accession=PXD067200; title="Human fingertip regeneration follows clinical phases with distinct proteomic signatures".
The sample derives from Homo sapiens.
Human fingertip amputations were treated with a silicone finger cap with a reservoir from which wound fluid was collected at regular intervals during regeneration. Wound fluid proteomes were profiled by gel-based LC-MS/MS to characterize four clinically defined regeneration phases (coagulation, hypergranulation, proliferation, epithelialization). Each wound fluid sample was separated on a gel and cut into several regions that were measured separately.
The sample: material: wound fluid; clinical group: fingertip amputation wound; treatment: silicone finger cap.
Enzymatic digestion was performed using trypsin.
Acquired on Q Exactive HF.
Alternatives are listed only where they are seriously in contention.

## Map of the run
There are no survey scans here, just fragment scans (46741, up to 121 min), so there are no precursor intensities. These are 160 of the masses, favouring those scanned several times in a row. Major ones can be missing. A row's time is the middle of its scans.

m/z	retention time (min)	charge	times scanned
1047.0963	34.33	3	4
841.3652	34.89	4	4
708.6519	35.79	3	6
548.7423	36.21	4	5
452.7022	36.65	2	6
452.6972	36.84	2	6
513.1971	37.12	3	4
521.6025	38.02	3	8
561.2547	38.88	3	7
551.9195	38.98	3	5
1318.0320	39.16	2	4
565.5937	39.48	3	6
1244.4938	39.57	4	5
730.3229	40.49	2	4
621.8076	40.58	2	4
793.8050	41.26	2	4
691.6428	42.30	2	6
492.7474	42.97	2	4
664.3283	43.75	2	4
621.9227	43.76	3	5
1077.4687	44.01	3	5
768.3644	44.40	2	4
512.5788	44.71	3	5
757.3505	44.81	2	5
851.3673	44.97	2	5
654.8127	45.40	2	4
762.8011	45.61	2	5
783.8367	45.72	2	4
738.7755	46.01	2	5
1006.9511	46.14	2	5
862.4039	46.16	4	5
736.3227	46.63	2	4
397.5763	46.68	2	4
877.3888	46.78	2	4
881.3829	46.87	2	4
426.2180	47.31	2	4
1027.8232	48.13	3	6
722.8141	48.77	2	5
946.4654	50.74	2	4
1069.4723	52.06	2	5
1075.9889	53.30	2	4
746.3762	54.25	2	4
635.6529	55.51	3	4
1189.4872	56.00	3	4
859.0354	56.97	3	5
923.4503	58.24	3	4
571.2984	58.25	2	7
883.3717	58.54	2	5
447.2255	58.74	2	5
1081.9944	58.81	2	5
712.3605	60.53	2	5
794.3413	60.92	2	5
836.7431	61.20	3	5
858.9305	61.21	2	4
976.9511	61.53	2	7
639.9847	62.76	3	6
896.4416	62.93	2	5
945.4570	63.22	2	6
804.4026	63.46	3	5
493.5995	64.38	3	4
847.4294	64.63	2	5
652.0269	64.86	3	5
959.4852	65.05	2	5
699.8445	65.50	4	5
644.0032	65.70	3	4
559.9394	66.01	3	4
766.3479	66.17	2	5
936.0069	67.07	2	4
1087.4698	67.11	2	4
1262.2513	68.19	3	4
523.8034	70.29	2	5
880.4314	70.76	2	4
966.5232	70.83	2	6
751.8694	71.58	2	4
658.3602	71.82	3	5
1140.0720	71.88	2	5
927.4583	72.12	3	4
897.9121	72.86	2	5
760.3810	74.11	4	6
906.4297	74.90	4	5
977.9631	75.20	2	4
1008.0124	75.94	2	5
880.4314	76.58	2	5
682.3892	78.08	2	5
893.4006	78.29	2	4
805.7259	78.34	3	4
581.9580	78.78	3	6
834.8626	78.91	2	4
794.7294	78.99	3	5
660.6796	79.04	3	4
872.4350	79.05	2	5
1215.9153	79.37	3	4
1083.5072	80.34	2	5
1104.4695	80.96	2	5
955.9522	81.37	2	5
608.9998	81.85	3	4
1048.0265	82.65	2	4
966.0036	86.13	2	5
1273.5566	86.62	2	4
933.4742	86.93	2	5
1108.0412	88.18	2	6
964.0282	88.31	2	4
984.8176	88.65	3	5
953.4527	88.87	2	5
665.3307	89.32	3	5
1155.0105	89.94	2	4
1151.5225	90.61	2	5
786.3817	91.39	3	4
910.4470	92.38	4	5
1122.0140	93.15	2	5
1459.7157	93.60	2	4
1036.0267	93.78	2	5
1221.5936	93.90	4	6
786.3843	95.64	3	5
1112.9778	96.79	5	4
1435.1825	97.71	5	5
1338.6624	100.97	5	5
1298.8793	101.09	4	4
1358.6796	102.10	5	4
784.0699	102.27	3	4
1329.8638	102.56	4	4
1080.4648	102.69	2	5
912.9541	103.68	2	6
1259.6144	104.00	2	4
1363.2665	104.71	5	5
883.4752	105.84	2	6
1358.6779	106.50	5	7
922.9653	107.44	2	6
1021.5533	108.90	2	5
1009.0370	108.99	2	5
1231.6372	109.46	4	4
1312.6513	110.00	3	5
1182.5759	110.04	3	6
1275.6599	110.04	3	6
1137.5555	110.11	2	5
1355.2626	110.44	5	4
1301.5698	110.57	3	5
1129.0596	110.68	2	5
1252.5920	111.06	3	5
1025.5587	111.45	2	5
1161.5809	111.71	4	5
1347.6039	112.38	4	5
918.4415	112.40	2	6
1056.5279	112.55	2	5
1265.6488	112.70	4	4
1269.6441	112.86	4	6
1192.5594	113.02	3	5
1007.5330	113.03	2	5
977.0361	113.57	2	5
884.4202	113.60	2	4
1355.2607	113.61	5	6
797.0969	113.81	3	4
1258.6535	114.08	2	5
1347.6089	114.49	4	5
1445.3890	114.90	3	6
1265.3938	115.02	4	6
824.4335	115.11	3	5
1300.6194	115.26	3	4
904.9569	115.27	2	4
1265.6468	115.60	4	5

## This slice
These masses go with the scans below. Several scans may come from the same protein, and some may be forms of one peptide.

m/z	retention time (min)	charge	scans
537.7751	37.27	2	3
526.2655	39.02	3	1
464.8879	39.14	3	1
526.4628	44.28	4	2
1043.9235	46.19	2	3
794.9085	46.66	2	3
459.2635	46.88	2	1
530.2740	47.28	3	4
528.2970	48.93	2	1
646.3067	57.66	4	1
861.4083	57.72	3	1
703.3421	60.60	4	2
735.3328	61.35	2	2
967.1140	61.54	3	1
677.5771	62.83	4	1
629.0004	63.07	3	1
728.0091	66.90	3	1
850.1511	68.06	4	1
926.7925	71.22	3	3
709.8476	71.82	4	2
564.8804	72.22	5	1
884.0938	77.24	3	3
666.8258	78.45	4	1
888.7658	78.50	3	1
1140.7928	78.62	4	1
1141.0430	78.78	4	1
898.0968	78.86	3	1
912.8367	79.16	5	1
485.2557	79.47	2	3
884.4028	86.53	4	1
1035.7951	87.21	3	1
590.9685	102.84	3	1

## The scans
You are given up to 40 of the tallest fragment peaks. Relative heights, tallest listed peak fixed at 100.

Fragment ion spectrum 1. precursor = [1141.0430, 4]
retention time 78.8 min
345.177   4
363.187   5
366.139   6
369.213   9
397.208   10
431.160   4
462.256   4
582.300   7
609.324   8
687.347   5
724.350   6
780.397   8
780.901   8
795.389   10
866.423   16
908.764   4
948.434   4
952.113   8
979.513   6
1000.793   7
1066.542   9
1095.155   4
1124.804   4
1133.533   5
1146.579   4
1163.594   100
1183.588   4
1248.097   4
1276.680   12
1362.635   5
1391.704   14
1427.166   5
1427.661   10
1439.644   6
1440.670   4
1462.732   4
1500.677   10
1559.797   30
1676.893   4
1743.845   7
Ranking:
  [Carbamyl]-LKEC[Carbamidomethyl]C[Carbamidomethyl]EKPLLEKSHC[Carbamidomethyl]IAEVENDEM[Oxidation]PADLPSLAADFVESK [long shot, 15%]
  LKEC[Carbamidomethyl]C[Carbamidomethyl]EKPLLEK[Carbamyl]SHC[Carbamidomethyl]IAEVENDEM[Oxidation]PADLPSLAADFVESK [long shot, 15%]
Localization is not certain.
Source protein: Albumin (ALB, P02768), if the peptide is right
Peak assignments under the best match:
345.177 → y3-H2O
363.187 → y3
369.213 → int(PSLA)
397.208 → b3-NH3
431.160 → int(M[Oxidation]PAD)
462.256 → y4
582.300 → y11²⁺
609.324 → y5
687.347 → y13-H2O²⁺
724.350 → y6
780.397 → y15²⁺
780.901 → y15²⁺ M+1
795.389 → y7
866.423 → y8
979.513 → y9
1066.542 → y10
1146.579 → y11-NH3
1163.594 → y11
1276.680 → y12
1391.704 → y13
1462.732 → y14
1559.797 → y15

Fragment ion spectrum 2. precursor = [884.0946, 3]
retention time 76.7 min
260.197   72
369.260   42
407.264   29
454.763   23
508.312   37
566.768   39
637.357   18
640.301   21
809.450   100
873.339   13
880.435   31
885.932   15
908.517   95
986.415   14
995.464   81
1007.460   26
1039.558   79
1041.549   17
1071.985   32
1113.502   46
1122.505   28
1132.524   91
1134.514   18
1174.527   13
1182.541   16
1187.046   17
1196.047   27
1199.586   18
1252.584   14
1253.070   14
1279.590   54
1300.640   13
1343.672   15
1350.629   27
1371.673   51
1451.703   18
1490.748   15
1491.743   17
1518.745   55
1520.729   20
Ranking:
  LVRPEVDVMC[Carbamidomethyl]TAFHDNEETFLK [near certain, 99%]
Source protein: Albumin (ALB, P02768)
Peak assignments:
260.197 → y2
369.260 → b3
407.264 → y3
454.763 → b8²⁺
508.312 → y4
566.768 → y9²⁺
637.357 → y5
640.301 → y10²⁺
809.450 → b7
880.435 → y7
908.517 → b8
995.464 → y8
1007.460 → b17²⁺
1039.558 → b9
1071.985 → b18²⁺
1113.502 → b19-H2O²⁺
1122.505 → b19²⁺
1132.524 → y9
1196.047 → b20²⁺
1199.586 → b10
1252.584 → b21²⁺
1279.590 → y10
1300.640 → b11
1343.672 → a12
1350.629 → y11
1371.673 → b12
1490.748 → a13
1491.743 → a13 M+1
1518.745 → b13

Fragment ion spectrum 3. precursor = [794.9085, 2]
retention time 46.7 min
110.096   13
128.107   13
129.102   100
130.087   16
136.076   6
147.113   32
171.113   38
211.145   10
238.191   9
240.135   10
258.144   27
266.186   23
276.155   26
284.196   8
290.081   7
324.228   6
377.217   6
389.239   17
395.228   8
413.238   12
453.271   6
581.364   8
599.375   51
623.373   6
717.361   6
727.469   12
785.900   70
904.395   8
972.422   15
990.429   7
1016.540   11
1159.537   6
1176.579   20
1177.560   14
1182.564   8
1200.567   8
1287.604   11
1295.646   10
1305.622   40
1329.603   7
Ranking:
  [Acetyl]-LKEC[Carbamidomethyl]C[Carbamidomethyl]EKPLLEK [very likely, 85%]
Source protein: Albumin (ALB, P02768)
Peak assignments:
128.107 → a1
129.102 → y1-H2O
130.087 → y1-NH3
147.113 → y1
211.145 → int(PL)
258.144 → y2-H2O
266.186 → b2-H2O
276.155 → y2
284.196 → b2
290.081 → int(EC[Carbamidomethyl])
324.228 → int(PLL)
389.239 → y3
395.228 → b3-H2O
413.238 → b3
453.271 → int(PLLE)
581.364 → y5-H2O
599.375 → y5
717.361 → y11²⁺
727.469 → y6
785.900 → parent-H2O²⁺
972.422 → b7-H2O
990.429 → b7
1016.540 → y8
1159.537 → y9-NH3
1176.579 → y9
1182.564 → b9-H2O
1200.567 → b9
1287.604 → y10-H2O
1295.646 → b10-H2O
1305.622 → y10

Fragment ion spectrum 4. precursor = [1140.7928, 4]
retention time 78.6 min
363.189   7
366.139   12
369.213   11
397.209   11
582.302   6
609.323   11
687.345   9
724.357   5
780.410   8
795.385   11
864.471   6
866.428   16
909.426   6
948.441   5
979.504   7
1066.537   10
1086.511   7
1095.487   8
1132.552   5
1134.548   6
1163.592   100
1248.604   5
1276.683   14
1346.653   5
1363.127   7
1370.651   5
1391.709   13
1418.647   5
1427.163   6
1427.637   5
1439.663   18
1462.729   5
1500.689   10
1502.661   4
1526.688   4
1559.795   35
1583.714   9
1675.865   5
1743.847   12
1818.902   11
Ranking:
  [Acetyl]-LKEC[Carbamidomethyl]C[Carbamidomethyl]EKPLLEKSHC[Carbamidomethyl]IAEVENDEM[Oxidation]PADLPSLAADFVESK [long shot, 15%]
  LKEC[Carbamidomethyl]C[Carbamidomethyl]EKPLLEK[Acetyl]SHC[Carbamidomethyl]IAEVENDEM[Oxidation]PADLPSLAADFVESK [long shot, 15%]
Localization is not certain.
Source protein: Albumin (ALB, P02768), if the peptide is right
Peak assignments under the best match:
363.189 → y3
369.213 → int(PSLA)
397.209 → int(PADL)
582.302 → y11²⁺
609.323 → y5
687.345 → y13-H2O²⁺
724.357 → y6
780.410 → y15²⁺
795.385 → y7
866.428 → y8
909.426 → y17-H2O²⁺
979.504 → y9
1066.537 → y10
1095.487 → b27³⁺
1134.548 → b18²⁺
1163.592 → y11
1248.604 → b20²⁺
1276.683 → y12
1363.127 → b22²⁺
1391.709 → y13
1418.647 → b23-H2O²⁺
1427.637 → b23²⁺
1462.729 → y14
1559.795 → y15

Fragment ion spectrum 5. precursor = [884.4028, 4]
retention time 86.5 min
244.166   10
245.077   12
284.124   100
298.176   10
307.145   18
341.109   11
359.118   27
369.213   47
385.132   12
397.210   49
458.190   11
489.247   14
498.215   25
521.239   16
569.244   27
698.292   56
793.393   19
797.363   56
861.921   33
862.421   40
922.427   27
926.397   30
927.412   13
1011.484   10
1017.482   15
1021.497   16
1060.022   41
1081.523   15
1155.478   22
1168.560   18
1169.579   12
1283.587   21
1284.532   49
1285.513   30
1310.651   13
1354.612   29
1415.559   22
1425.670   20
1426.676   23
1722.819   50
Ranking:
  SHC[Carbamidomethyl]IAEVENDEMPADLPSLAADFVESK[Carboxymethyl]DVC[Carbamidomethyl]K [long shot, 35%]
Source protein: Albumin (ALB, P02768), if the peptide is right
Peak assignments:
284.124 → int(PAD)
298.176 → int(LPS)
307.145 → y2
341.109 → int(END-H2O)
359.118 → int(END)
369.213 → int(PSLA)
385.132 → b3
397.210 → int(PADL)
458.190 → int(VEND)
498.215 → b4
521.239 → y4
569.244 → b5
698.292 → b6
797.363 → b7
862.421 → y15²⁺
926.397 → b8
1155.478 → b10
1284.532 → b11
1415.559 → b12
1426.676 → y12

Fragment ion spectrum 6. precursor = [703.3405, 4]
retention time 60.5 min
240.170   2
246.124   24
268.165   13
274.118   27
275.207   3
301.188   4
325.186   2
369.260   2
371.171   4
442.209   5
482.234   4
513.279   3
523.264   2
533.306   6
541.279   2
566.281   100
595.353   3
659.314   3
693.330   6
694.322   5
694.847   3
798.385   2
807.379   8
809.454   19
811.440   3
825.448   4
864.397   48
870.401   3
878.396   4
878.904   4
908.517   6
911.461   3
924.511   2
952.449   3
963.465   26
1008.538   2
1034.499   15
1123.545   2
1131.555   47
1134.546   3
Ranking:
  LVRPEVDVM[Oxidation]C[Carbamidomethyl]TAFH[Oxidation]DNEETFLKK [long shot, 35%]
Source protein: Albumin (ALB, P02768), if the peptide is right
Peak assignments:
275.207 → y2
369.260 → b3
595.353 → b5
798.385 → y13²⁺
809.454 → b7
878.396 → y14²⁺
878.904 → y14²⁺ M+1
908.517 → b8
1008.538 → y8
1123.545 → y9

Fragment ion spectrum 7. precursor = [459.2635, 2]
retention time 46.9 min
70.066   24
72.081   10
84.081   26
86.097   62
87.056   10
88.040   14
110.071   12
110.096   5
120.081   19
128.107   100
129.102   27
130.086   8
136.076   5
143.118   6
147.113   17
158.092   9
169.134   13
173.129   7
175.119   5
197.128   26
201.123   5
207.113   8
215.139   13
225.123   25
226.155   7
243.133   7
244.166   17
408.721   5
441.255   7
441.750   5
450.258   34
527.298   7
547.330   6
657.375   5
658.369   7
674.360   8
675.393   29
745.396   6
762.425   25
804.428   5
Ranking:
  [Acetyl]-LSQRFPK [very likely, 85%]
Source protein: Albumin (ALB, P02768)
Peak assignments:
70.066 → immonium P
84.081 → immonium K-NH3
86.097 → immonium L/I
120.081 → immonium F
128.107 → a1
129.102 → y1-H2O
130.086 → y1-NH3
147.113 → y1
215.139 → a2
225.123 → b2-H2O
226.155 → y2-H2O
243.133 → b2
244.166 → y2
450.258 → parent-H2O²⁺
527.298 → b4
547.330 → y4
658.369 → y5-NH3
674.360 → b5
675.393 → y5
745.396 → y6-NH3
762.425 → y6

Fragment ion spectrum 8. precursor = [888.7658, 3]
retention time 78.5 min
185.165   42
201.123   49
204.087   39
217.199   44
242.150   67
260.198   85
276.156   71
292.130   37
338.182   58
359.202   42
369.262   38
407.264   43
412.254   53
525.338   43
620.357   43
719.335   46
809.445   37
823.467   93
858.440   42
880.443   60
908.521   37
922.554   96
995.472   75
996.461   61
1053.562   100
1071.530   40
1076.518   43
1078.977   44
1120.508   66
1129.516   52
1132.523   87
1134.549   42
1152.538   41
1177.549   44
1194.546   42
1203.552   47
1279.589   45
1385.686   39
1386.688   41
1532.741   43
Ranking: unidentified

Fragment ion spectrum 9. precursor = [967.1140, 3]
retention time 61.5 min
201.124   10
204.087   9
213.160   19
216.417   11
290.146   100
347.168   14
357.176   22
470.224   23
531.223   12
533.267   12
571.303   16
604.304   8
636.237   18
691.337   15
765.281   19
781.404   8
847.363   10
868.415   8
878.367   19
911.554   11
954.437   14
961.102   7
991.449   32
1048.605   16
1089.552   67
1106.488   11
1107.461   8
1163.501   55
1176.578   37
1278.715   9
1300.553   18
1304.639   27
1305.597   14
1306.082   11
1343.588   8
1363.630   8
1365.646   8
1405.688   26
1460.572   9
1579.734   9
Ranking:
  LVTDLTK[Trimethyl]VHTEC[Carbamidomethyl]C[Carbamidomethyl]HGDLLEC[Carbamidomethyl]ADDR [long shot, 35%]
Source protein: Albumin (ALB, P02768), if the peptide is right
Peak assignments:
201.124 → int(VT)
213.160 → b2
290.146 → y2
636.237 → y5
765.281 → y6
878.367 → y7
961.102 → parent-H2O³⁺
991.449 → y8
1106.488 → y9
1163.501 → y10
1300.553 → y11
1305.597 → b22²⁺
1460.572 → y12

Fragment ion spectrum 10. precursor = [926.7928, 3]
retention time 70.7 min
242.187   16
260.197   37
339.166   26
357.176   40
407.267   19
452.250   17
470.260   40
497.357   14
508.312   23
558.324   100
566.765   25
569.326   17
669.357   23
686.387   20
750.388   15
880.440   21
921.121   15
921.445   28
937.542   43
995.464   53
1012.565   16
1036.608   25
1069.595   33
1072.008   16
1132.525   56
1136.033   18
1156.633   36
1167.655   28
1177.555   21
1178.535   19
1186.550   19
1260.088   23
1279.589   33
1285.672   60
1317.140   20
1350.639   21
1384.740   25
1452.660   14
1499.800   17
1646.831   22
Ranking:
  LVRPEVDVMC[Carbamidomethyl]TAFHDNEETFLKK [toss-up, 55%]
Source protein: Albumin (ALB, P02768), if the peptide is right
Peak assignments:
921.121 → parent-NH3³⁺

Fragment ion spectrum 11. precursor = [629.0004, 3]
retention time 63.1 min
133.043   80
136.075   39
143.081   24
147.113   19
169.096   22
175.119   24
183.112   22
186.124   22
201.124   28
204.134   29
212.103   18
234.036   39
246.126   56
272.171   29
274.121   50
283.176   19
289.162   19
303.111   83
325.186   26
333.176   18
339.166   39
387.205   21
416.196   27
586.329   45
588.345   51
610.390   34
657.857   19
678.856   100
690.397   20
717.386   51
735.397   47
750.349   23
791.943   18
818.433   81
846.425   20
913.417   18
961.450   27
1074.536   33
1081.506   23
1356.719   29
Ranking:
  AAC[Carbamidomethyl]LLPK[Carbamidomethyl]LDELRDEGK [likely, 75%]
Source protein: Albumin (ALB, P02768), if the peptide is right
Peak assignments:
133.043 → immonium C(cam)
143.081 → b2
147.113 → y1
186.124 → y2-H2O
204.134 → y2
303.111 → b3
333.176 → y3
387.205 → int(C[Carbamidomethyl]LL)
416.196 → b4
678.856 → y11²⁺
717.386 → y6
735.397 → y12²⁺
791.943 → y13²⁺
846.425 → y7
961.450 → y8
1074.536 → y9
1356.719 → y11

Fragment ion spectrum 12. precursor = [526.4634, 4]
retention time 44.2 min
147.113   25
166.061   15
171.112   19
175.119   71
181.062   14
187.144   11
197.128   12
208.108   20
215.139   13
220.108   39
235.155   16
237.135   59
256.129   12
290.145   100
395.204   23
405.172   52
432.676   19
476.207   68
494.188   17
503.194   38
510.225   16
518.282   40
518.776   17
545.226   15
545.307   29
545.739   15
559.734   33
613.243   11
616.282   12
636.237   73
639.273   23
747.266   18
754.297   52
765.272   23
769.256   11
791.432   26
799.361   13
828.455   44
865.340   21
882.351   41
Ranking:
  VHTEC[Carbamidomethyl]C[Carbamidomethyl]H[Oxidation]GDLLEC[Carbamidomethyl]ADDR [likely, 65%]
Source protein: Albumin (ALB, P02768), if the peptide is right
Peak assignments:
175.119 → y1
237.135 → b2
290.145 → y2
405.172 → y3
476.207 → y4
545.226 → y9-NH3²⁺
613.243 → b10²⁺
636.237 → y5
747.266 → y6-H2O
765.272 → y6

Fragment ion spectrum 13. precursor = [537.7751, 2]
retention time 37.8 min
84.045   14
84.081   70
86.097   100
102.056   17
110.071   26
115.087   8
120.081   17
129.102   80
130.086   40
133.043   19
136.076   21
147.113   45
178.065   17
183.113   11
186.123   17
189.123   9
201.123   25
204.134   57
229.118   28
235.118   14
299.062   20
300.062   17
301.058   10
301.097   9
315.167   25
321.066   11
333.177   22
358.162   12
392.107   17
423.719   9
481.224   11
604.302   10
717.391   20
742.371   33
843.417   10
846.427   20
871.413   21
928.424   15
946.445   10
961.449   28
Ranking:
  LDELRDEGK [near certain, 99%]
Source protein: Albumin (ALB, P02768)
Peak assignments:
84.045 → immonium E-H2O
84.081 → immonium K-NH3
86.097 → immonium L/I
102.056 → immonium E
129.102 → y1-H2O
130.086 → y1-NH3
147.113 → y1
186.123 → y2-H2O
201.123 → a2
204.134 → y2
229.118 → b2
315.167 → y3-H2O
333.177 → y3
358.162 → b3
423.719 → y7²⁺
604.302 → y5
717.391 → y6
742.371 → b6
843.417 → a7
846.427 → y7
871.413 → b7
928.424 → b8
961.449 → y8

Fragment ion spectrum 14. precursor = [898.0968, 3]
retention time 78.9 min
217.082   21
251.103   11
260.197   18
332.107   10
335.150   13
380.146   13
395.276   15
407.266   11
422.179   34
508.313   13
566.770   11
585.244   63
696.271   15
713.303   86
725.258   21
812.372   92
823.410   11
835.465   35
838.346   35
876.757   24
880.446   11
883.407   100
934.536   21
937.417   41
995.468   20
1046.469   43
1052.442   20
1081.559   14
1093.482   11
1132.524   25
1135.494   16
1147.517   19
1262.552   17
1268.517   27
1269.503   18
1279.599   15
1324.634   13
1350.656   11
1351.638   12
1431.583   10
Against scan 2, the neutral mass is about 42.01 Da heavier. Recurring here: that scan's y2, y3, y4, y7, y8, y9, y9²⁺ and y10. Moved by the same mass: that scan's b9 to 1081.559.
Ranking:
  [Delta:H(2)C(2)]-LVRPEVDVM[Oxidation]C[Carbamidomethyl]TAFHDNEETFLK [likely, 75%]
Source protein: Albumin (ALB, P02768), if the peptide is right
Peak assignments:
260.197 → y2
395.276 → b3
407.266 → y3
508.313 → y4
566.770 → y9²⁺
835.465 → b7
880.446 → y7
934.536 → b8
995.468 → y8
1081.559 → b9
1132.524 → y9
1262.552 → y10-NH3
1279.599 → y10
1324.634 → b11-H2O

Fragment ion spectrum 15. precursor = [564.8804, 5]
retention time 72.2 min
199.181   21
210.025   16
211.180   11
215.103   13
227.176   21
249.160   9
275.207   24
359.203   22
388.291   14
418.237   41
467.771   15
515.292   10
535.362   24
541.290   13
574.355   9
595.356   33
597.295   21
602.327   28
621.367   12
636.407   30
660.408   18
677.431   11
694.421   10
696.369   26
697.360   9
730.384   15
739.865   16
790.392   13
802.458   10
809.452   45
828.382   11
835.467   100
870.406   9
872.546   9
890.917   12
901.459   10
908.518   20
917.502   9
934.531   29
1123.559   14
Ranking:
  [Delta:H(2)C(2)]-LVRPEVDVM[Oxidation]C[Carbamidomethyl]TAFHDNEETFLKK [long shot, 35%]
Source protein: Albumin (ALB, P02768), if the peptide is right
Peak assignments:
211.180 → a2
215.103 → int(VD)
275.207 → y2
388.291 → y3
418.237 → b7²⁺
467.771 → b8²⁺
535.362 → y4
541.290 → b9²⁺
621.367 → b5
636.407 → y5
739.865 → y12²⁺
790.392 → y13²⁺
835.467 → b7
870.406 → y14²⁺
917.502 → b8-NH3
934.531 → b8
1123.559 → y9

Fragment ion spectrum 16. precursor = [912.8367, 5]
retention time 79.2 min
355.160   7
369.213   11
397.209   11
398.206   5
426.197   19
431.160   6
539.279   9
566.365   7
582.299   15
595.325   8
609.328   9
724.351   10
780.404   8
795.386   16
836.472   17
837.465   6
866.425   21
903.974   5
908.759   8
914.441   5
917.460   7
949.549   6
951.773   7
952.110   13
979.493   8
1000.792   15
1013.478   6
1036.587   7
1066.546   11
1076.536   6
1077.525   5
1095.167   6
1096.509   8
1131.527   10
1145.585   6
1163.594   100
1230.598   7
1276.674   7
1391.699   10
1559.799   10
Ranking:
  LKEC[Carbamidomethyl]C[Carbamidomethyl]EKPLLEK[Trimethyl]SHC[Carbamidomethyl]IAEVENDEM[Oxidation]PADLPSLAADFVESK [long shot, 10%]
  LK[Trimethyl]EC[Carbamidomethyl]C[Carbamidomethyl]EKPLLEKSHC[Carbamidomethyl]IAEVENDEM[Oxidation]PADLPSLAADFVESK [long shot, 10%]
  LKEC[Carbamidomethyl]C[Carbamidomethyl]EK[Trimethyl]PLLEKSHC[Carbamidomethyl]IAEVENDEM[Oxidation]PADLPSLAADFVESK [long shot, 10%]
Localization is not certain.
Source protein: Albumin (ALB, P02768), if the peptide is right
Peak assignments under the best match:
369.213 → int(PSLA)
397.209 → int(PADL)
398.206 → y7²⁺
431.160 → int(M[Oxidation]PAD)
582.299 → y11²⁺
609.328 → y5
724.351 → y6
780.404 → y15²⁺
795.386 → y7
866.425 → y8
952.110 → b23³⁺
979.493 → y9
1066.546 → y10
1145.585 → y11-H2O
1163.594 → y11
1276.674 → y12
1391.699 → y13
1559.799 → y15

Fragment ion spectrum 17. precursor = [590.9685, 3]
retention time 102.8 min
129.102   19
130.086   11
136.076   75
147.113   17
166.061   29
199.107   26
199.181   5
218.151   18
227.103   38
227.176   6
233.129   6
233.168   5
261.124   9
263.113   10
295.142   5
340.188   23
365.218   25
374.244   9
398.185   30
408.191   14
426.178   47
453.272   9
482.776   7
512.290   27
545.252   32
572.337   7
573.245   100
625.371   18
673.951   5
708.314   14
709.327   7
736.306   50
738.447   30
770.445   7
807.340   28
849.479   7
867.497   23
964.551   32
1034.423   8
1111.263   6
Ranking:
  [Formyl]-HPYFYAPELLFFAK [very likely, 90%]
Source protein: Albumin (ALB, P02768)
Peak assignments:
129.102 → y1-H2O
130.086 → y1-NH3
136.076 → immonium Y
147.113 → y1
166.061 → b1
199.107 → int(PE-CO)
199.181 → int(LL-CO)
218.151 → y2
227.103 → int(PE)
227.176 → int(LL)
233.129 → int(PY-CO)
261.124 → int(PY)
263.113 → b2
295.142 → int(FF)
340.188 → int(PEL)
365.218 → y3
374.244 → int(LLF)
398.185 → a3
408.191 → int(PYF)
426.178 → b3
453.272 → int(PELL)
482.776 → y8²⁺
512.290 → y4
545.252 → a4
573.245 → b4
625.371 → y5
708.314 → a5
736.306 → b5
738.447 → y6
807.340 → b6
849.479 → y7-H2O
867.497 → y7
964.551 → y8

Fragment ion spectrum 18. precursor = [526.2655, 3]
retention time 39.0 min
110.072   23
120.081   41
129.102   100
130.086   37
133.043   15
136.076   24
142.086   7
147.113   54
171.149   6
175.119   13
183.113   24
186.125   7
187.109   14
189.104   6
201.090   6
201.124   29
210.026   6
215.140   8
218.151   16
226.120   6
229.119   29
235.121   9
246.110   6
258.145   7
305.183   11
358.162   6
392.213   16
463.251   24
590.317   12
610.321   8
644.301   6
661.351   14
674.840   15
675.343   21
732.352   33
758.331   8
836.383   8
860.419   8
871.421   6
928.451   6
Compared with scan 13, the neutral mass is about 502.24 Da heavier. Shared peaks include scan 13's b2, b3, b7 and y1. Moved by the same mass, divided by the ion's charge: that scan's y7²⁺ to 674.840 (y12²⁺ here).
Ranking:
  LDELRDEGK[Carboxymethyl]ASSAK [likely, 75%]
Source protein: Albumin (ALB, P02768), if the peptide is right
Peak assignments:
129.102 → y1-H2O
130.086 → y1-NH3
147.113 → y1
201.124 → a2
218.151 → y2
229.119 → b2
246.110 → int(ASS)
258.145 → int(K[Carboxymethyl]A)
305.183 → y3
358.162 → b3
392.213 → y4
463.251 → y5
610.321 → y11²⁺
674.840 → y12²⁺
675.343 → y12²⁺ M+1
732.352 → y13²⁺
871.421 → b7
928.451 → b8

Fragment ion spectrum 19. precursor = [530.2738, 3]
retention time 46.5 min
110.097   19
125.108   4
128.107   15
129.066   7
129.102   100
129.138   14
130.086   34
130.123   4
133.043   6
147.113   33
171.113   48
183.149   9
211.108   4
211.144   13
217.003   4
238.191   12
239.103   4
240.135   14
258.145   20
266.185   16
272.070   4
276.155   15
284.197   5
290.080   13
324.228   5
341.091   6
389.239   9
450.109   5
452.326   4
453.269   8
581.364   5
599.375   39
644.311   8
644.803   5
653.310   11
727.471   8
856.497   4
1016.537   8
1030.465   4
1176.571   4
The same neutral mass as scan 3, in a different charge state and at about the same time. Shared peaks include scan 3's b2, y1, y2, y3, y5, y6, y8 and y9.
Ranking:
  [Acetyl]-LKEC[Carbamidomethyl]C[Carbamidomethyl]EKPLLEK [likely, 65%]
  LK[Acetyl]EC[Carbamidomethyl]C[Carbamidomethyl]EKPLLEK [long shot, 25%]
Localization is not certain.
Source protein: Albumin (ALB, P02768)
Peak assignments under the best match:
128.107 → a1
129.102 → y1-H2O
130.086 → y1-NH3
133.043 → immonium C(cam)
147.113 → y1
183.149 → int(PL-CO)
211.144 → int(PL)
258.145 → y2-H2O
266.185 → b2-H2O
272.070 → int(EC[Carbamidomethyl]-H2O)
276.155 → y2
284.197 → b2
290.080 → int(EC[Carbamidomethyl])
324.228 → int(PLL)
389.239 → y3
450.109 → int(EC[Carbamidomethyl]C[Carbamidomethyl])
453.269 → int(PLLE)
581.364 → y5-H2O
599.375 → y5
644.311 → y10-H2O²⁺
644.803 → y10-NH3²⁺
653.310 → y10²⁺
727.471 → y6
1016.537 → y8
1176.571 → y9

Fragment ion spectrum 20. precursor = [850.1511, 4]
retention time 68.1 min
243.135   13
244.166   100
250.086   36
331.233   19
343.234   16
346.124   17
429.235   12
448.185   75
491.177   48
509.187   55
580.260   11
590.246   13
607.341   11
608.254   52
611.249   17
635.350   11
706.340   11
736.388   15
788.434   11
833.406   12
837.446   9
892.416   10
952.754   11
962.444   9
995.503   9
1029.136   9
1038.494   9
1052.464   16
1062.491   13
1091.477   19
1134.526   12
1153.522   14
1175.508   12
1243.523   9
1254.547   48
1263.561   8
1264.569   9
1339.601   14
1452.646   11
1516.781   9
Ranking:
  LVTDLTK[Acetyl]VHTEC[Carbamidomethyl]C[Carbamidomethyl]HGDLLEC[Carbamidomethyl]ADDRADLAK [long shot, 30%]
Source protein: Albumin (ALB, P02768), if the peptide is right
Peak assignments:
331.233 → y3
429.235 → b4
788.434 → y7
952.754 → y24³⁺
1062.491 → y27³⁺
1134.526 → y10
1243.523 → y21²⁺
1263.561 → y11
1264.569 → y11 M+1

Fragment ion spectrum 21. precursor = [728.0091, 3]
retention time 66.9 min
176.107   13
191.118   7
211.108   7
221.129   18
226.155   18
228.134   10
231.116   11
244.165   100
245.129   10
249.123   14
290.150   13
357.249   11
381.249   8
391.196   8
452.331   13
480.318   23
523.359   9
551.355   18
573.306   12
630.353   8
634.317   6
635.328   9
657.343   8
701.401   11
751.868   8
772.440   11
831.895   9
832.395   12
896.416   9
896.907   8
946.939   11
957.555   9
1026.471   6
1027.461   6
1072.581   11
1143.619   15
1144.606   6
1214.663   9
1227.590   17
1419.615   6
Ranking:
  AAFTEC[Carbamidomethyl]C[Carbamidomethyl]QAADK[Carbamidomethyl]AAC[Carbamidomethyl]LLPK [very likely, 90%]
Source protein: Albumin (ALB, P02768)
Peak assignments:
221.129 → int(FT-CO)
226.155 → y2-H2O
244.165 → y2
249.123 → int(FT)
290.150 → b3
357.249 → y3
391.196 → b4
701.401 → y6
751.868 → y13²⁺
772.440 → y7
831.895 → y14²⁺
832.395 → y14²⁺ M+1
896.416 → y15²⁺
946.939 → y16²⁺
957.555 → y8
1072.581 → y9
1143.619 → y10
1214.663 → y11

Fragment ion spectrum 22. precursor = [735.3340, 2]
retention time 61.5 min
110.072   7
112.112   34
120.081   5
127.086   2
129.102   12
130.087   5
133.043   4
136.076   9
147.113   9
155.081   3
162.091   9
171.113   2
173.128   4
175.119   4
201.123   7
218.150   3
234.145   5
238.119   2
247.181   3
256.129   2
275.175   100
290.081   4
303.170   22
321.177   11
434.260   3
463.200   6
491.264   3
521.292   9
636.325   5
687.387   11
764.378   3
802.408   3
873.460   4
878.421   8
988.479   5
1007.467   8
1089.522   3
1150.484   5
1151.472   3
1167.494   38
Ranking:
  [Delta:H(2)C(2)]-YIC[Carbamidomethyl]ENQDSISSK [likely, 75%]
Source protein: Albumin (ALB, P02768), if the peptide is right
Peak assignments:
129.102 → y1-H2O
130.087 → y1-NH3
133.043 → immonium C(cam)
136.076 → immonium Y
147.113 → y1
162.091 → a1
173.128 → int(SI-CO)
201.123 → int(SI)
234.145 → y2
275.175 → a2
290.081 → int(C[Carbamidomethyl]E)
303.170 → b2
321.177 → y3
434.260 → y4
463.200 → b3
521.292 → y5
636.325 → y6
764.378 → y7
878.421 → y8
1007.467 → y9
1167.494 → y10

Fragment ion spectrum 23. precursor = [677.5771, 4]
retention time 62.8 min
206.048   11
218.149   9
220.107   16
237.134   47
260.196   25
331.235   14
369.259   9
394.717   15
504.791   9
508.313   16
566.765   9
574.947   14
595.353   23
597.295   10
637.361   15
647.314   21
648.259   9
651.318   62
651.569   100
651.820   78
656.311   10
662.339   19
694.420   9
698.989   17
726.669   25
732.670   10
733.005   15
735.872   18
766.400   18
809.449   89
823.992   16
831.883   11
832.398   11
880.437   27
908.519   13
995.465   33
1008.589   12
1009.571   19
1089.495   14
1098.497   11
Relative to scan 2, the neutral mass is about 57.02 Da heavier. The peaks in common include that scan's b3, b7, b8, y2, y4, y7, y8 and y9²⁺.
Ranking:
  LVRPEVDVM[Carbamidomethyl]C[Carbamidomethyl]TAFHDNEETFLK [toss-up, 60%]
  LVRPEVDVMC[Carbamidomethyl]TAFH[Carbamidomethyl]DNEETFLK [long shot, 15%]
Localization is not certain.
Source protein: Albumin (ALB, P02768), if the peptide is right
Peak assignments under the best match:
260.196 → y2
369.259 → b3
508.313 → y4
566.765 → y9²⁺
595.353 → b5
694.420 → b6
766.400 → y6
809.449 → b7
880.437 → y7
908.519 → b8
995.465 → y8

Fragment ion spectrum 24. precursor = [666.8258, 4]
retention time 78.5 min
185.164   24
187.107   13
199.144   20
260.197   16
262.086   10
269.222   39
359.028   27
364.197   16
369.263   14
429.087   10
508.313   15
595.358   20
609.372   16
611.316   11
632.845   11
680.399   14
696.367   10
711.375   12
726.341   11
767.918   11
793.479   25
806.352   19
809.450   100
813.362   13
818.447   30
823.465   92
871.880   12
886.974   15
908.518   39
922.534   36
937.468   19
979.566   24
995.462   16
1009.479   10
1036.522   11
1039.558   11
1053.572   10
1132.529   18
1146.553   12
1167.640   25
Ranking: no confident match

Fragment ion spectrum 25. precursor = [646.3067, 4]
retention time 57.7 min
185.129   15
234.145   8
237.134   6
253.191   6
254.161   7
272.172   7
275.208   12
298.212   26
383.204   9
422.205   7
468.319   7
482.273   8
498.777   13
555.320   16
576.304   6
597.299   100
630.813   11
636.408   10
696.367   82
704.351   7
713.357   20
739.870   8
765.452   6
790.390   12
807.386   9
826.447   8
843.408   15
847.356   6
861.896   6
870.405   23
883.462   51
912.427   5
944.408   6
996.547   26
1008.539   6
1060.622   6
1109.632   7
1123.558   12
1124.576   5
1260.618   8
Ranking:
  RPEVDVM[Oxidation]C[Carbamidomethyl]TAFHDNEETFLKK [near certain, 99%]
Source protein: Albumin (ALB, P02768)
Peak assignments:
237.134 → b2-NH3
254.161 → b2
275.208 → y2
383.204 → b3
422.205 → b7²⁺
482.273 → b4
597.299 → b5
630.813 → y10²⁺
636.408 → y5
696.367 → b6
704.351 → y11²⁺
739.870 → y12²⁺
765.452 → y6
790.390 → y13²⁺
843.408 → b7
861.896 → y14-NH3²⁺
870.405 → y14²⁺
1008.539 → y8
1123.558 → y9
1260.618 → y10

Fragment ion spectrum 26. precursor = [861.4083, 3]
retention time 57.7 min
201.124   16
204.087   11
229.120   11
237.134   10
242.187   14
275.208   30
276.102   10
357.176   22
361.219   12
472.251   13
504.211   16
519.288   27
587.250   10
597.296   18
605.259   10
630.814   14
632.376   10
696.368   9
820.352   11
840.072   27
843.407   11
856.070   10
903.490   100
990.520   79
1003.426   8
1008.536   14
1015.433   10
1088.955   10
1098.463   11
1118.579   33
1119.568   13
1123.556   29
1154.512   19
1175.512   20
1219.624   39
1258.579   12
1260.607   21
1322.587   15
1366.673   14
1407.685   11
The same neutral mass as scan 25, at another charge and at about the same time. Shared peaks include that scan's b5, b6, b7, y2, y8, y9, y10 and y10²⁺.
Ranking:
  RPEVDVM[Oxidation]C[Carbamidomethyl]TAFHDNEETFLKK [very likely, 90%]
Source protein: Albumin (ALB, P02768)
Peak assignments:
201.124 → int(EV-CO)
229.120 → int(EV)
237.134 → b2-NH3
242.187 → int(LK)
275.208 → y2
597.296 → b5
630.814 → y10²⁺
696.368 → b6
840.072 → parent-CH4SO³⁺
843.407 → b7
990.520 → y8-H2O
1003.426 → b8
1008.536 → y8
1015.433 → b17-H2O²⁺
1088.955 → b18-H2O²⁺
1123.556 → y9
1154.512 → b19²⁺
1175.512 → b10
1258.579 → b11-CH4SO
1260.607 → y10
1322.587 → b11
1407.685 → y11

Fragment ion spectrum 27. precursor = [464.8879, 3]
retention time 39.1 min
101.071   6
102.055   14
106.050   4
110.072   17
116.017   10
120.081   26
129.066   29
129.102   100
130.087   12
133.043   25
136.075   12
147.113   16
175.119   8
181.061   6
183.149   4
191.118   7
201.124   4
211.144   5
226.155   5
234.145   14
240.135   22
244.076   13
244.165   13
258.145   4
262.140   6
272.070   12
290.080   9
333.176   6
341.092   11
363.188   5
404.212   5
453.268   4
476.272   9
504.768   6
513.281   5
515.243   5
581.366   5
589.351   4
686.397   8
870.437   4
Ranking:
  EC[Carbamidomethyl]C[Carbamidomethyl]EKPLLEKS [near certain, 98%]
Source protein: Albumin (ALB, P02768)
Peak assignments:
102.055 → a1
106.050 → y1
133.043 → immonium C(cam)
234.145 → y2
272.070 → b2-H2O
290.080 → b2
363.188 → y3
476.272 → y4
589.351 → y5

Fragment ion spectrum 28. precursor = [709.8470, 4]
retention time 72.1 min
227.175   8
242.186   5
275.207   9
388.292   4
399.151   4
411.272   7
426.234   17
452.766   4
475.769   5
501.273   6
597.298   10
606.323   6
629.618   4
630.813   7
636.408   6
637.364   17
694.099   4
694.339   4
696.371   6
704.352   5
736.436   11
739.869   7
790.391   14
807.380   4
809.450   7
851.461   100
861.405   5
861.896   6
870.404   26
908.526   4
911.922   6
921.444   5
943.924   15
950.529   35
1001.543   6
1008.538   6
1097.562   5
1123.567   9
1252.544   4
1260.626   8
Relative to scan 26, this peptide measures about 254.16 Da heavier. Recurring here: that scan's y2, y8, y9, y10 and y10²⁺. Moved by the same mass: that scan's b5 to 851.461 (b7 here), b6 to 950.529 (b8 here), b7 to 1097.562 (b9 here).
Ranking:
  [Acetyl]-LVRPEVDVM[Oxidation]C[Carbamidomethyl]TAFHDNEETFLKK [very likely, 85%]
Source protein: Albumin (ALB, P02768)
Peak assignments:
227.175 → a2
242.186 → int(LK)
275.207 → y2
388.292 → y3
411.272 → b3
426.234 → b7²⁺
475.769 → b8²⁺
629.618 → y15³⁺
630.813 → y10²⁺
636.408 → y5
637.364 → b5
704.352 → y11²⁺
736.436 → b6
739.869 → y12²⁺
790.391 → y13²⁺
851.461 → b7
861.405 → y21³⁺
861.896 → y14-NH3²⁺
870.404 → y14²⁺
911.922 → y15-CH4SO²⁺
943.924 → y15²⁺
950.529 → b8
1008.538 → y8
1097.562 → b9
1123.567 → y9
1260.626 → y10

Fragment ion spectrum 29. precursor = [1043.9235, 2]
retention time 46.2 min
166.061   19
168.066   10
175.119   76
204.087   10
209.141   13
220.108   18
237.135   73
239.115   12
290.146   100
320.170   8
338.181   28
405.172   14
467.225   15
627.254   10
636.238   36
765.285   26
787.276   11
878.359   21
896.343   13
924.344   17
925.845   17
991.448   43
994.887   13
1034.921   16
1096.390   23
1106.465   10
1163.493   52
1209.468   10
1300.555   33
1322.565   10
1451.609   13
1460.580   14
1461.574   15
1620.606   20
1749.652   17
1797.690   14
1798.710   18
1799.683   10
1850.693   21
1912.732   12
Ranking:
  VHTEC[Carbamidomethyl]C[Carbamidomethyl]HGDLLEC[Carbamidomethyl]ADDR [near certain, 99%]
Source protein: Albumin (ALB, P02768)
Peak assignments:
175.119 → y1
209.141 → a2
237.135 → b2
239.115 → int(HT)
290.146 → y2
320.170 → b3-H2O
338.181 → b3
405.172 → y3
467.225 → b4
627.254 → b5
636.238 → y5
765.285 → y6
787.276 → b6
878.359 → y7
896.343 → a7
924.344 → b7
925.845 → y15²⁺
991.448 → y8
1034.921 → parent-H2O²⁺
1096.390 → b9
1106.465 → y9
1163.493 → y10
1209.468 → b10
1300.555 → y11
1322.565 → b11
1451.609 → b12
1460.580 → y12
1461.574 → y12 M+1
1620.606 → y13
1749.652 → y14
1797.690 → b15
1850.693 → y15
1912.732 → b16

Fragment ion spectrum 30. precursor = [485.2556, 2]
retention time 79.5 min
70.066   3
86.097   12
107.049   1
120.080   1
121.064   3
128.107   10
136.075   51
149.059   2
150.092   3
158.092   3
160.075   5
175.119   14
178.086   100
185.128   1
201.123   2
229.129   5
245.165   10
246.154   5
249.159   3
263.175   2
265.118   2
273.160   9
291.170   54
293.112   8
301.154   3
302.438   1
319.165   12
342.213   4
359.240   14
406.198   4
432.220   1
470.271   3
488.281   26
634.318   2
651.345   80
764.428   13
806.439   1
Ranking:
  [Acetyl]-YLYEIAR [very likely, 85%]
Source protein: Albumin (ALB, P02768)
Peak assignments:
86.097 → immonium L/I
136.075 → immonium Y
158.092 → y1-NH3
175.119 → y1
178.086 → a1
185.128 → int(IA)
229.129 → y2-NH3
246.154 → y2
265.118 → int(YE-CO)
291.170 → a2
293.112 → int(YE)
301.154 → b2-H2O
319.165 → b2
342.213 → y3-NH3
359.240 → y3
406.198 → int(LYE)
470.271 → y4-H2O
488.281 → y4
634.318 → y5-NH3
651.345 → y5
764.428 → y6

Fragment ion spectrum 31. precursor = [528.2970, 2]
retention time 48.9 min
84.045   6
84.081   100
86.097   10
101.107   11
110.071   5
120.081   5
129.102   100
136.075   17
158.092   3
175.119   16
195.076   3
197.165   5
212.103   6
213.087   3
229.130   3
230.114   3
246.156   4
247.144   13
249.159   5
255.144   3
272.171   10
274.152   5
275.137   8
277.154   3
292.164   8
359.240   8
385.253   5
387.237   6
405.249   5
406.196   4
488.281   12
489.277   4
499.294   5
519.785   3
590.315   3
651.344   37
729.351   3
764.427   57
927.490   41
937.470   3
Compared with scan 30, the neutral mass is about 86.08 Da heavier. Shared peaks include that scan's y1, y2, y3, y4, y5 and y6. Moved by the same mass: that scan's b2 to 405.249 (b3 here).
Ranking:
  KYLYEIAR [near certain, 99%]
Source protein: Albumin (ALB, P02768)
Peak assignments:
84.045 → immonium E-H2O
84.081 → immonium K-NH3
86.097 → immonium L/I
101.107 → a1
136.075 → immonium Y
158.092 → y1-NH3
175.119 → y1
229.130 → y2-NH3
246.156 → y2
249.159 → int(YL-CO)
274.152 → b2-H2O
275.137 → b2-NH3
277.154 → int(YL)
292.164 → b2
359.240 → y3
387.237 → b3-H2O
405.249 → b3
406.196 → int(LYE)
488.281 → y4
519.785 → parent-NH3²⁺
651.344 → y5
764.427 → y6
927.490 → y7

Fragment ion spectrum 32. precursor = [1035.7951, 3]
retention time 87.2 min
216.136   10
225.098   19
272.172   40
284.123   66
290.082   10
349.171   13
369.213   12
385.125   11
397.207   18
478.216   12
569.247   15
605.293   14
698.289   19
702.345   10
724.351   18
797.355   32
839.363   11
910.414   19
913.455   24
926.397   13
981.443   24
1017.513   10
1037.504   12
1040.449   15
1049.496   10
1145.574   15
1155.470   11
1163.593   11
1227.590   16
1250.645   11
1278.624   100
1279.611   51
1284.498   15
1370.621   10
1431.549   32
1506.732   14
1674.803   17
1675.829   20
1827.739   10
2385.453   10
Ranking:
  SHC[Carbamidomethyl]IAEVENDEM[Oxidation]PADLPSLAADFVESKD [near certain, 99%]
Source protein: Albumin (ALB, P02768)
Peak assignments:
225.098 → b2
284.123 → int(PAD)
349.171 → y3
369.213 → int(PSLA)
385.125 → b3
397.207 → int(PADL)
478.216 → y4
569.247 → b5
698.289 → b6
724.351 → y6
797.355 → b7
839.363 → y7
910.414 → y8
926.397 → b8
981.443 → y9
1040.449 → b9
1155.470 → b10
1278.624 → y12
1284.498 → b11
1431.549 → b12
1506.732 → y14
1674.803 → y16
1827.739 → b16

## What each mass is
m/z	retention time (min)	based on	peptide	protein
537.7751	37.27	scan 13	LDELRDEGK	ALB
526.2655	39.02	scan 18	LDELRDEGK[Carboxymethyl]ASSAK (uncertain)	ALB, if the peptide is right
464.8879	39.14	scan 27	EC[Carbamidomethyl]C[Carbamidomethyl]EKPLLEKS	ALB
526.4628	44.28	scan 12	VHTEC[Carbamidomethyl]C[Carbamidomethyl]H[Oxidation]GDLLEC[Carbamidomethyl]ADDR (uncertain)	ALB, if the peptide is right
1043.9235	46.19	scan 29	VHTEC[Carbamidomethyl]C[Carbamidomethyl]HGDLLEC[Carbamidomethyl]ADDR	ALB
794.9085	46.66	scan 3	[Acetyl]-LKEC[Carbamidomethyl]C[Carbamidomethyl]EKPLLEK	ALB
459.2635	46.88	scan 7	[Acetyl]-LSQRFPK	ALB
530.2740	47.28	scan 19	[Acetyl]-LKEC[Carbamidomethyl]C[Carbamidomethyl]EKPLLEK (site uncertain)	ALB
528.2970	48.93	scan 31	KYLYEIAR	ALB
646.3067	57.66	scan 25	RPEVDVM[Oxidation]C[Carbamidomethyl]TAFHDNEETFLKK	ALB
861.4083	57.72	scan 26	RPEVDVM[Oxidation]C[Carbamidomethyl]TAFHDNEETFLKK	ALB
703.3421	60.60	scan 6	LVRPEVDVM[Oxidation]C[Carbamidomethyl]TAFH[Oxidation]DNEETFLKK (only a guess)	ALB, if the peptide is right
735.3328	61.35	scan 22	[Delta:H(2)C(2)]-YIC[Carbamidomethyl]ENQDSISSK (uncertain)	ALB, if the peptide is right
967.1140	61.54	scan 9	LVTDLTK[Trimethyl]VHTEC[Carbamidomethyl]C[Carbamidomethyl]HGDLLEC[Carbamidomethyl]ADDR (only a guess)	ALB, if the peptide is right
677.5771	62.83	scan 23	LVRPEVDVM[Carbamidomethyl]C[Carbamidomethyl]TAFHDNEETFLK (uncertain)	ALB, if the peptide is right
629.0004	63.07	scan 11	AAC[Carbamidomethyl]LLPK[Carbamidomethyl]LDELRDEGK (uncertain)	ALB, if the peptide is right
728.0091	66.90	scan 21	AAFTEC[Carbamidomethyl]C[Carbamidomethyl]QAADK[Carbamidomethyl]AAC[Carbamidomethyl]LLPK	ALB
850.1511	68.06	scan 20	LVTDLTK[Acetyl]VHTEC[Carbamidomethyl]C[Carbamidomethyl]HGDLLEC[Carbamidomethyl]ADDRADLAK (only a guess)	ALB, if the peptide is right
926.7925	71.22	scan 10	LVRPEVDVMC[Carbamidomethyl]TAFHDNEETFLKK (uncertain)	ALB, if the peptide is right
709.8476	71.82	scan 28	[Acetyl]-LVRPEVDVM[Oxidation]C[Carbamidomethyl]TAFHDNEETFLKK	ALB
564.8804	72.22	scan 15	[Delta:H(2)C(2)]-LVRPEVDVM[Oxidation]C[Carbamidomethyl]TAFHDNEETFLKK (only a guess)	ALB, if the peptide is right
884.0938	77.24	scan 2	LVRPEVDVMC[Carbamidomethyl]TAFHDNEETFLK	ALB
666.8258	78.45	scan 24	unknown	-
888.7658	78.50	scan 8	unknown	-
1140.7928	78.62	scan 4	[Acetyl]-LKEC[Carbamidomethyl]C[Carbamidomethyl]EKPLLEKSHC[Carbamidomethyl]IAEVENDEM[Oxidation]PADLPSLAADFVESK (only a guess)	ALB, if the peptide is right
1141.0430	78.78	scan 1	[Carbamyl]-LKEC[Carbamidomethyl]C[Carbamidomethyl]EKPLLEKSHC[Carbamidomethyl]IAEVENDEM[Oxidation]PADLPSLAADFVESK (only a guess)	ALB, if the peptide is right
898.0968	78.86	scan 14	[Delta:H(2)C(2)]-LVRPEVDVM[Oxidation]C[Carbamidomethyl]TAFHDNEETFLK (uncertain)	ALB, if the peptide is right
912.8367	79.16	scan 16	LKEC[Carbamidomethyl]C[Carbamidomethyl]EKPLLEK[Trimethyl]SHC[Carbamidomethyl]IAEVENDEM[Oxidation]PADLPSLAADFVESK (only a guess)	ALB, if the peptide is right
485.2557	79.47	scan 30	[Acetyl]-YLYEIAR	ALB
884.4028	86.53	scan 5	SHC[Carbamidomethyl]IAEVENDEMPADLPSLAADFVESK[Carboxymethyl]DVC[Carbamidomethyl]K (only a guess)	ALB, if the peptide is right
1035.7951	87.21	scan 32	SHC[Carbamidomethyl]IAEVENDEM[Oxidation]PADLPSLAADFVESKD	ALB
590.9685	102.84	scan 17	[Formyl]-HPYFYAPELLFFAK	ALB

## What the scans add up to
- Scans 2, 3, 7, 13, 17, 19, 21, 25, 26, 27, 28, 29, 30, 31 and 32: 13 peptides of Albumin (ALB, P02768). These scans cover residues 139-168, 170-183, 187-214, 243-249, 265-281 and 299-338 of its 609 residues. Scans 1, 4, 5, 6, 9, 10, 11, 12, 14, 15, 16, 18, 20, 22 and 23 may belong here too.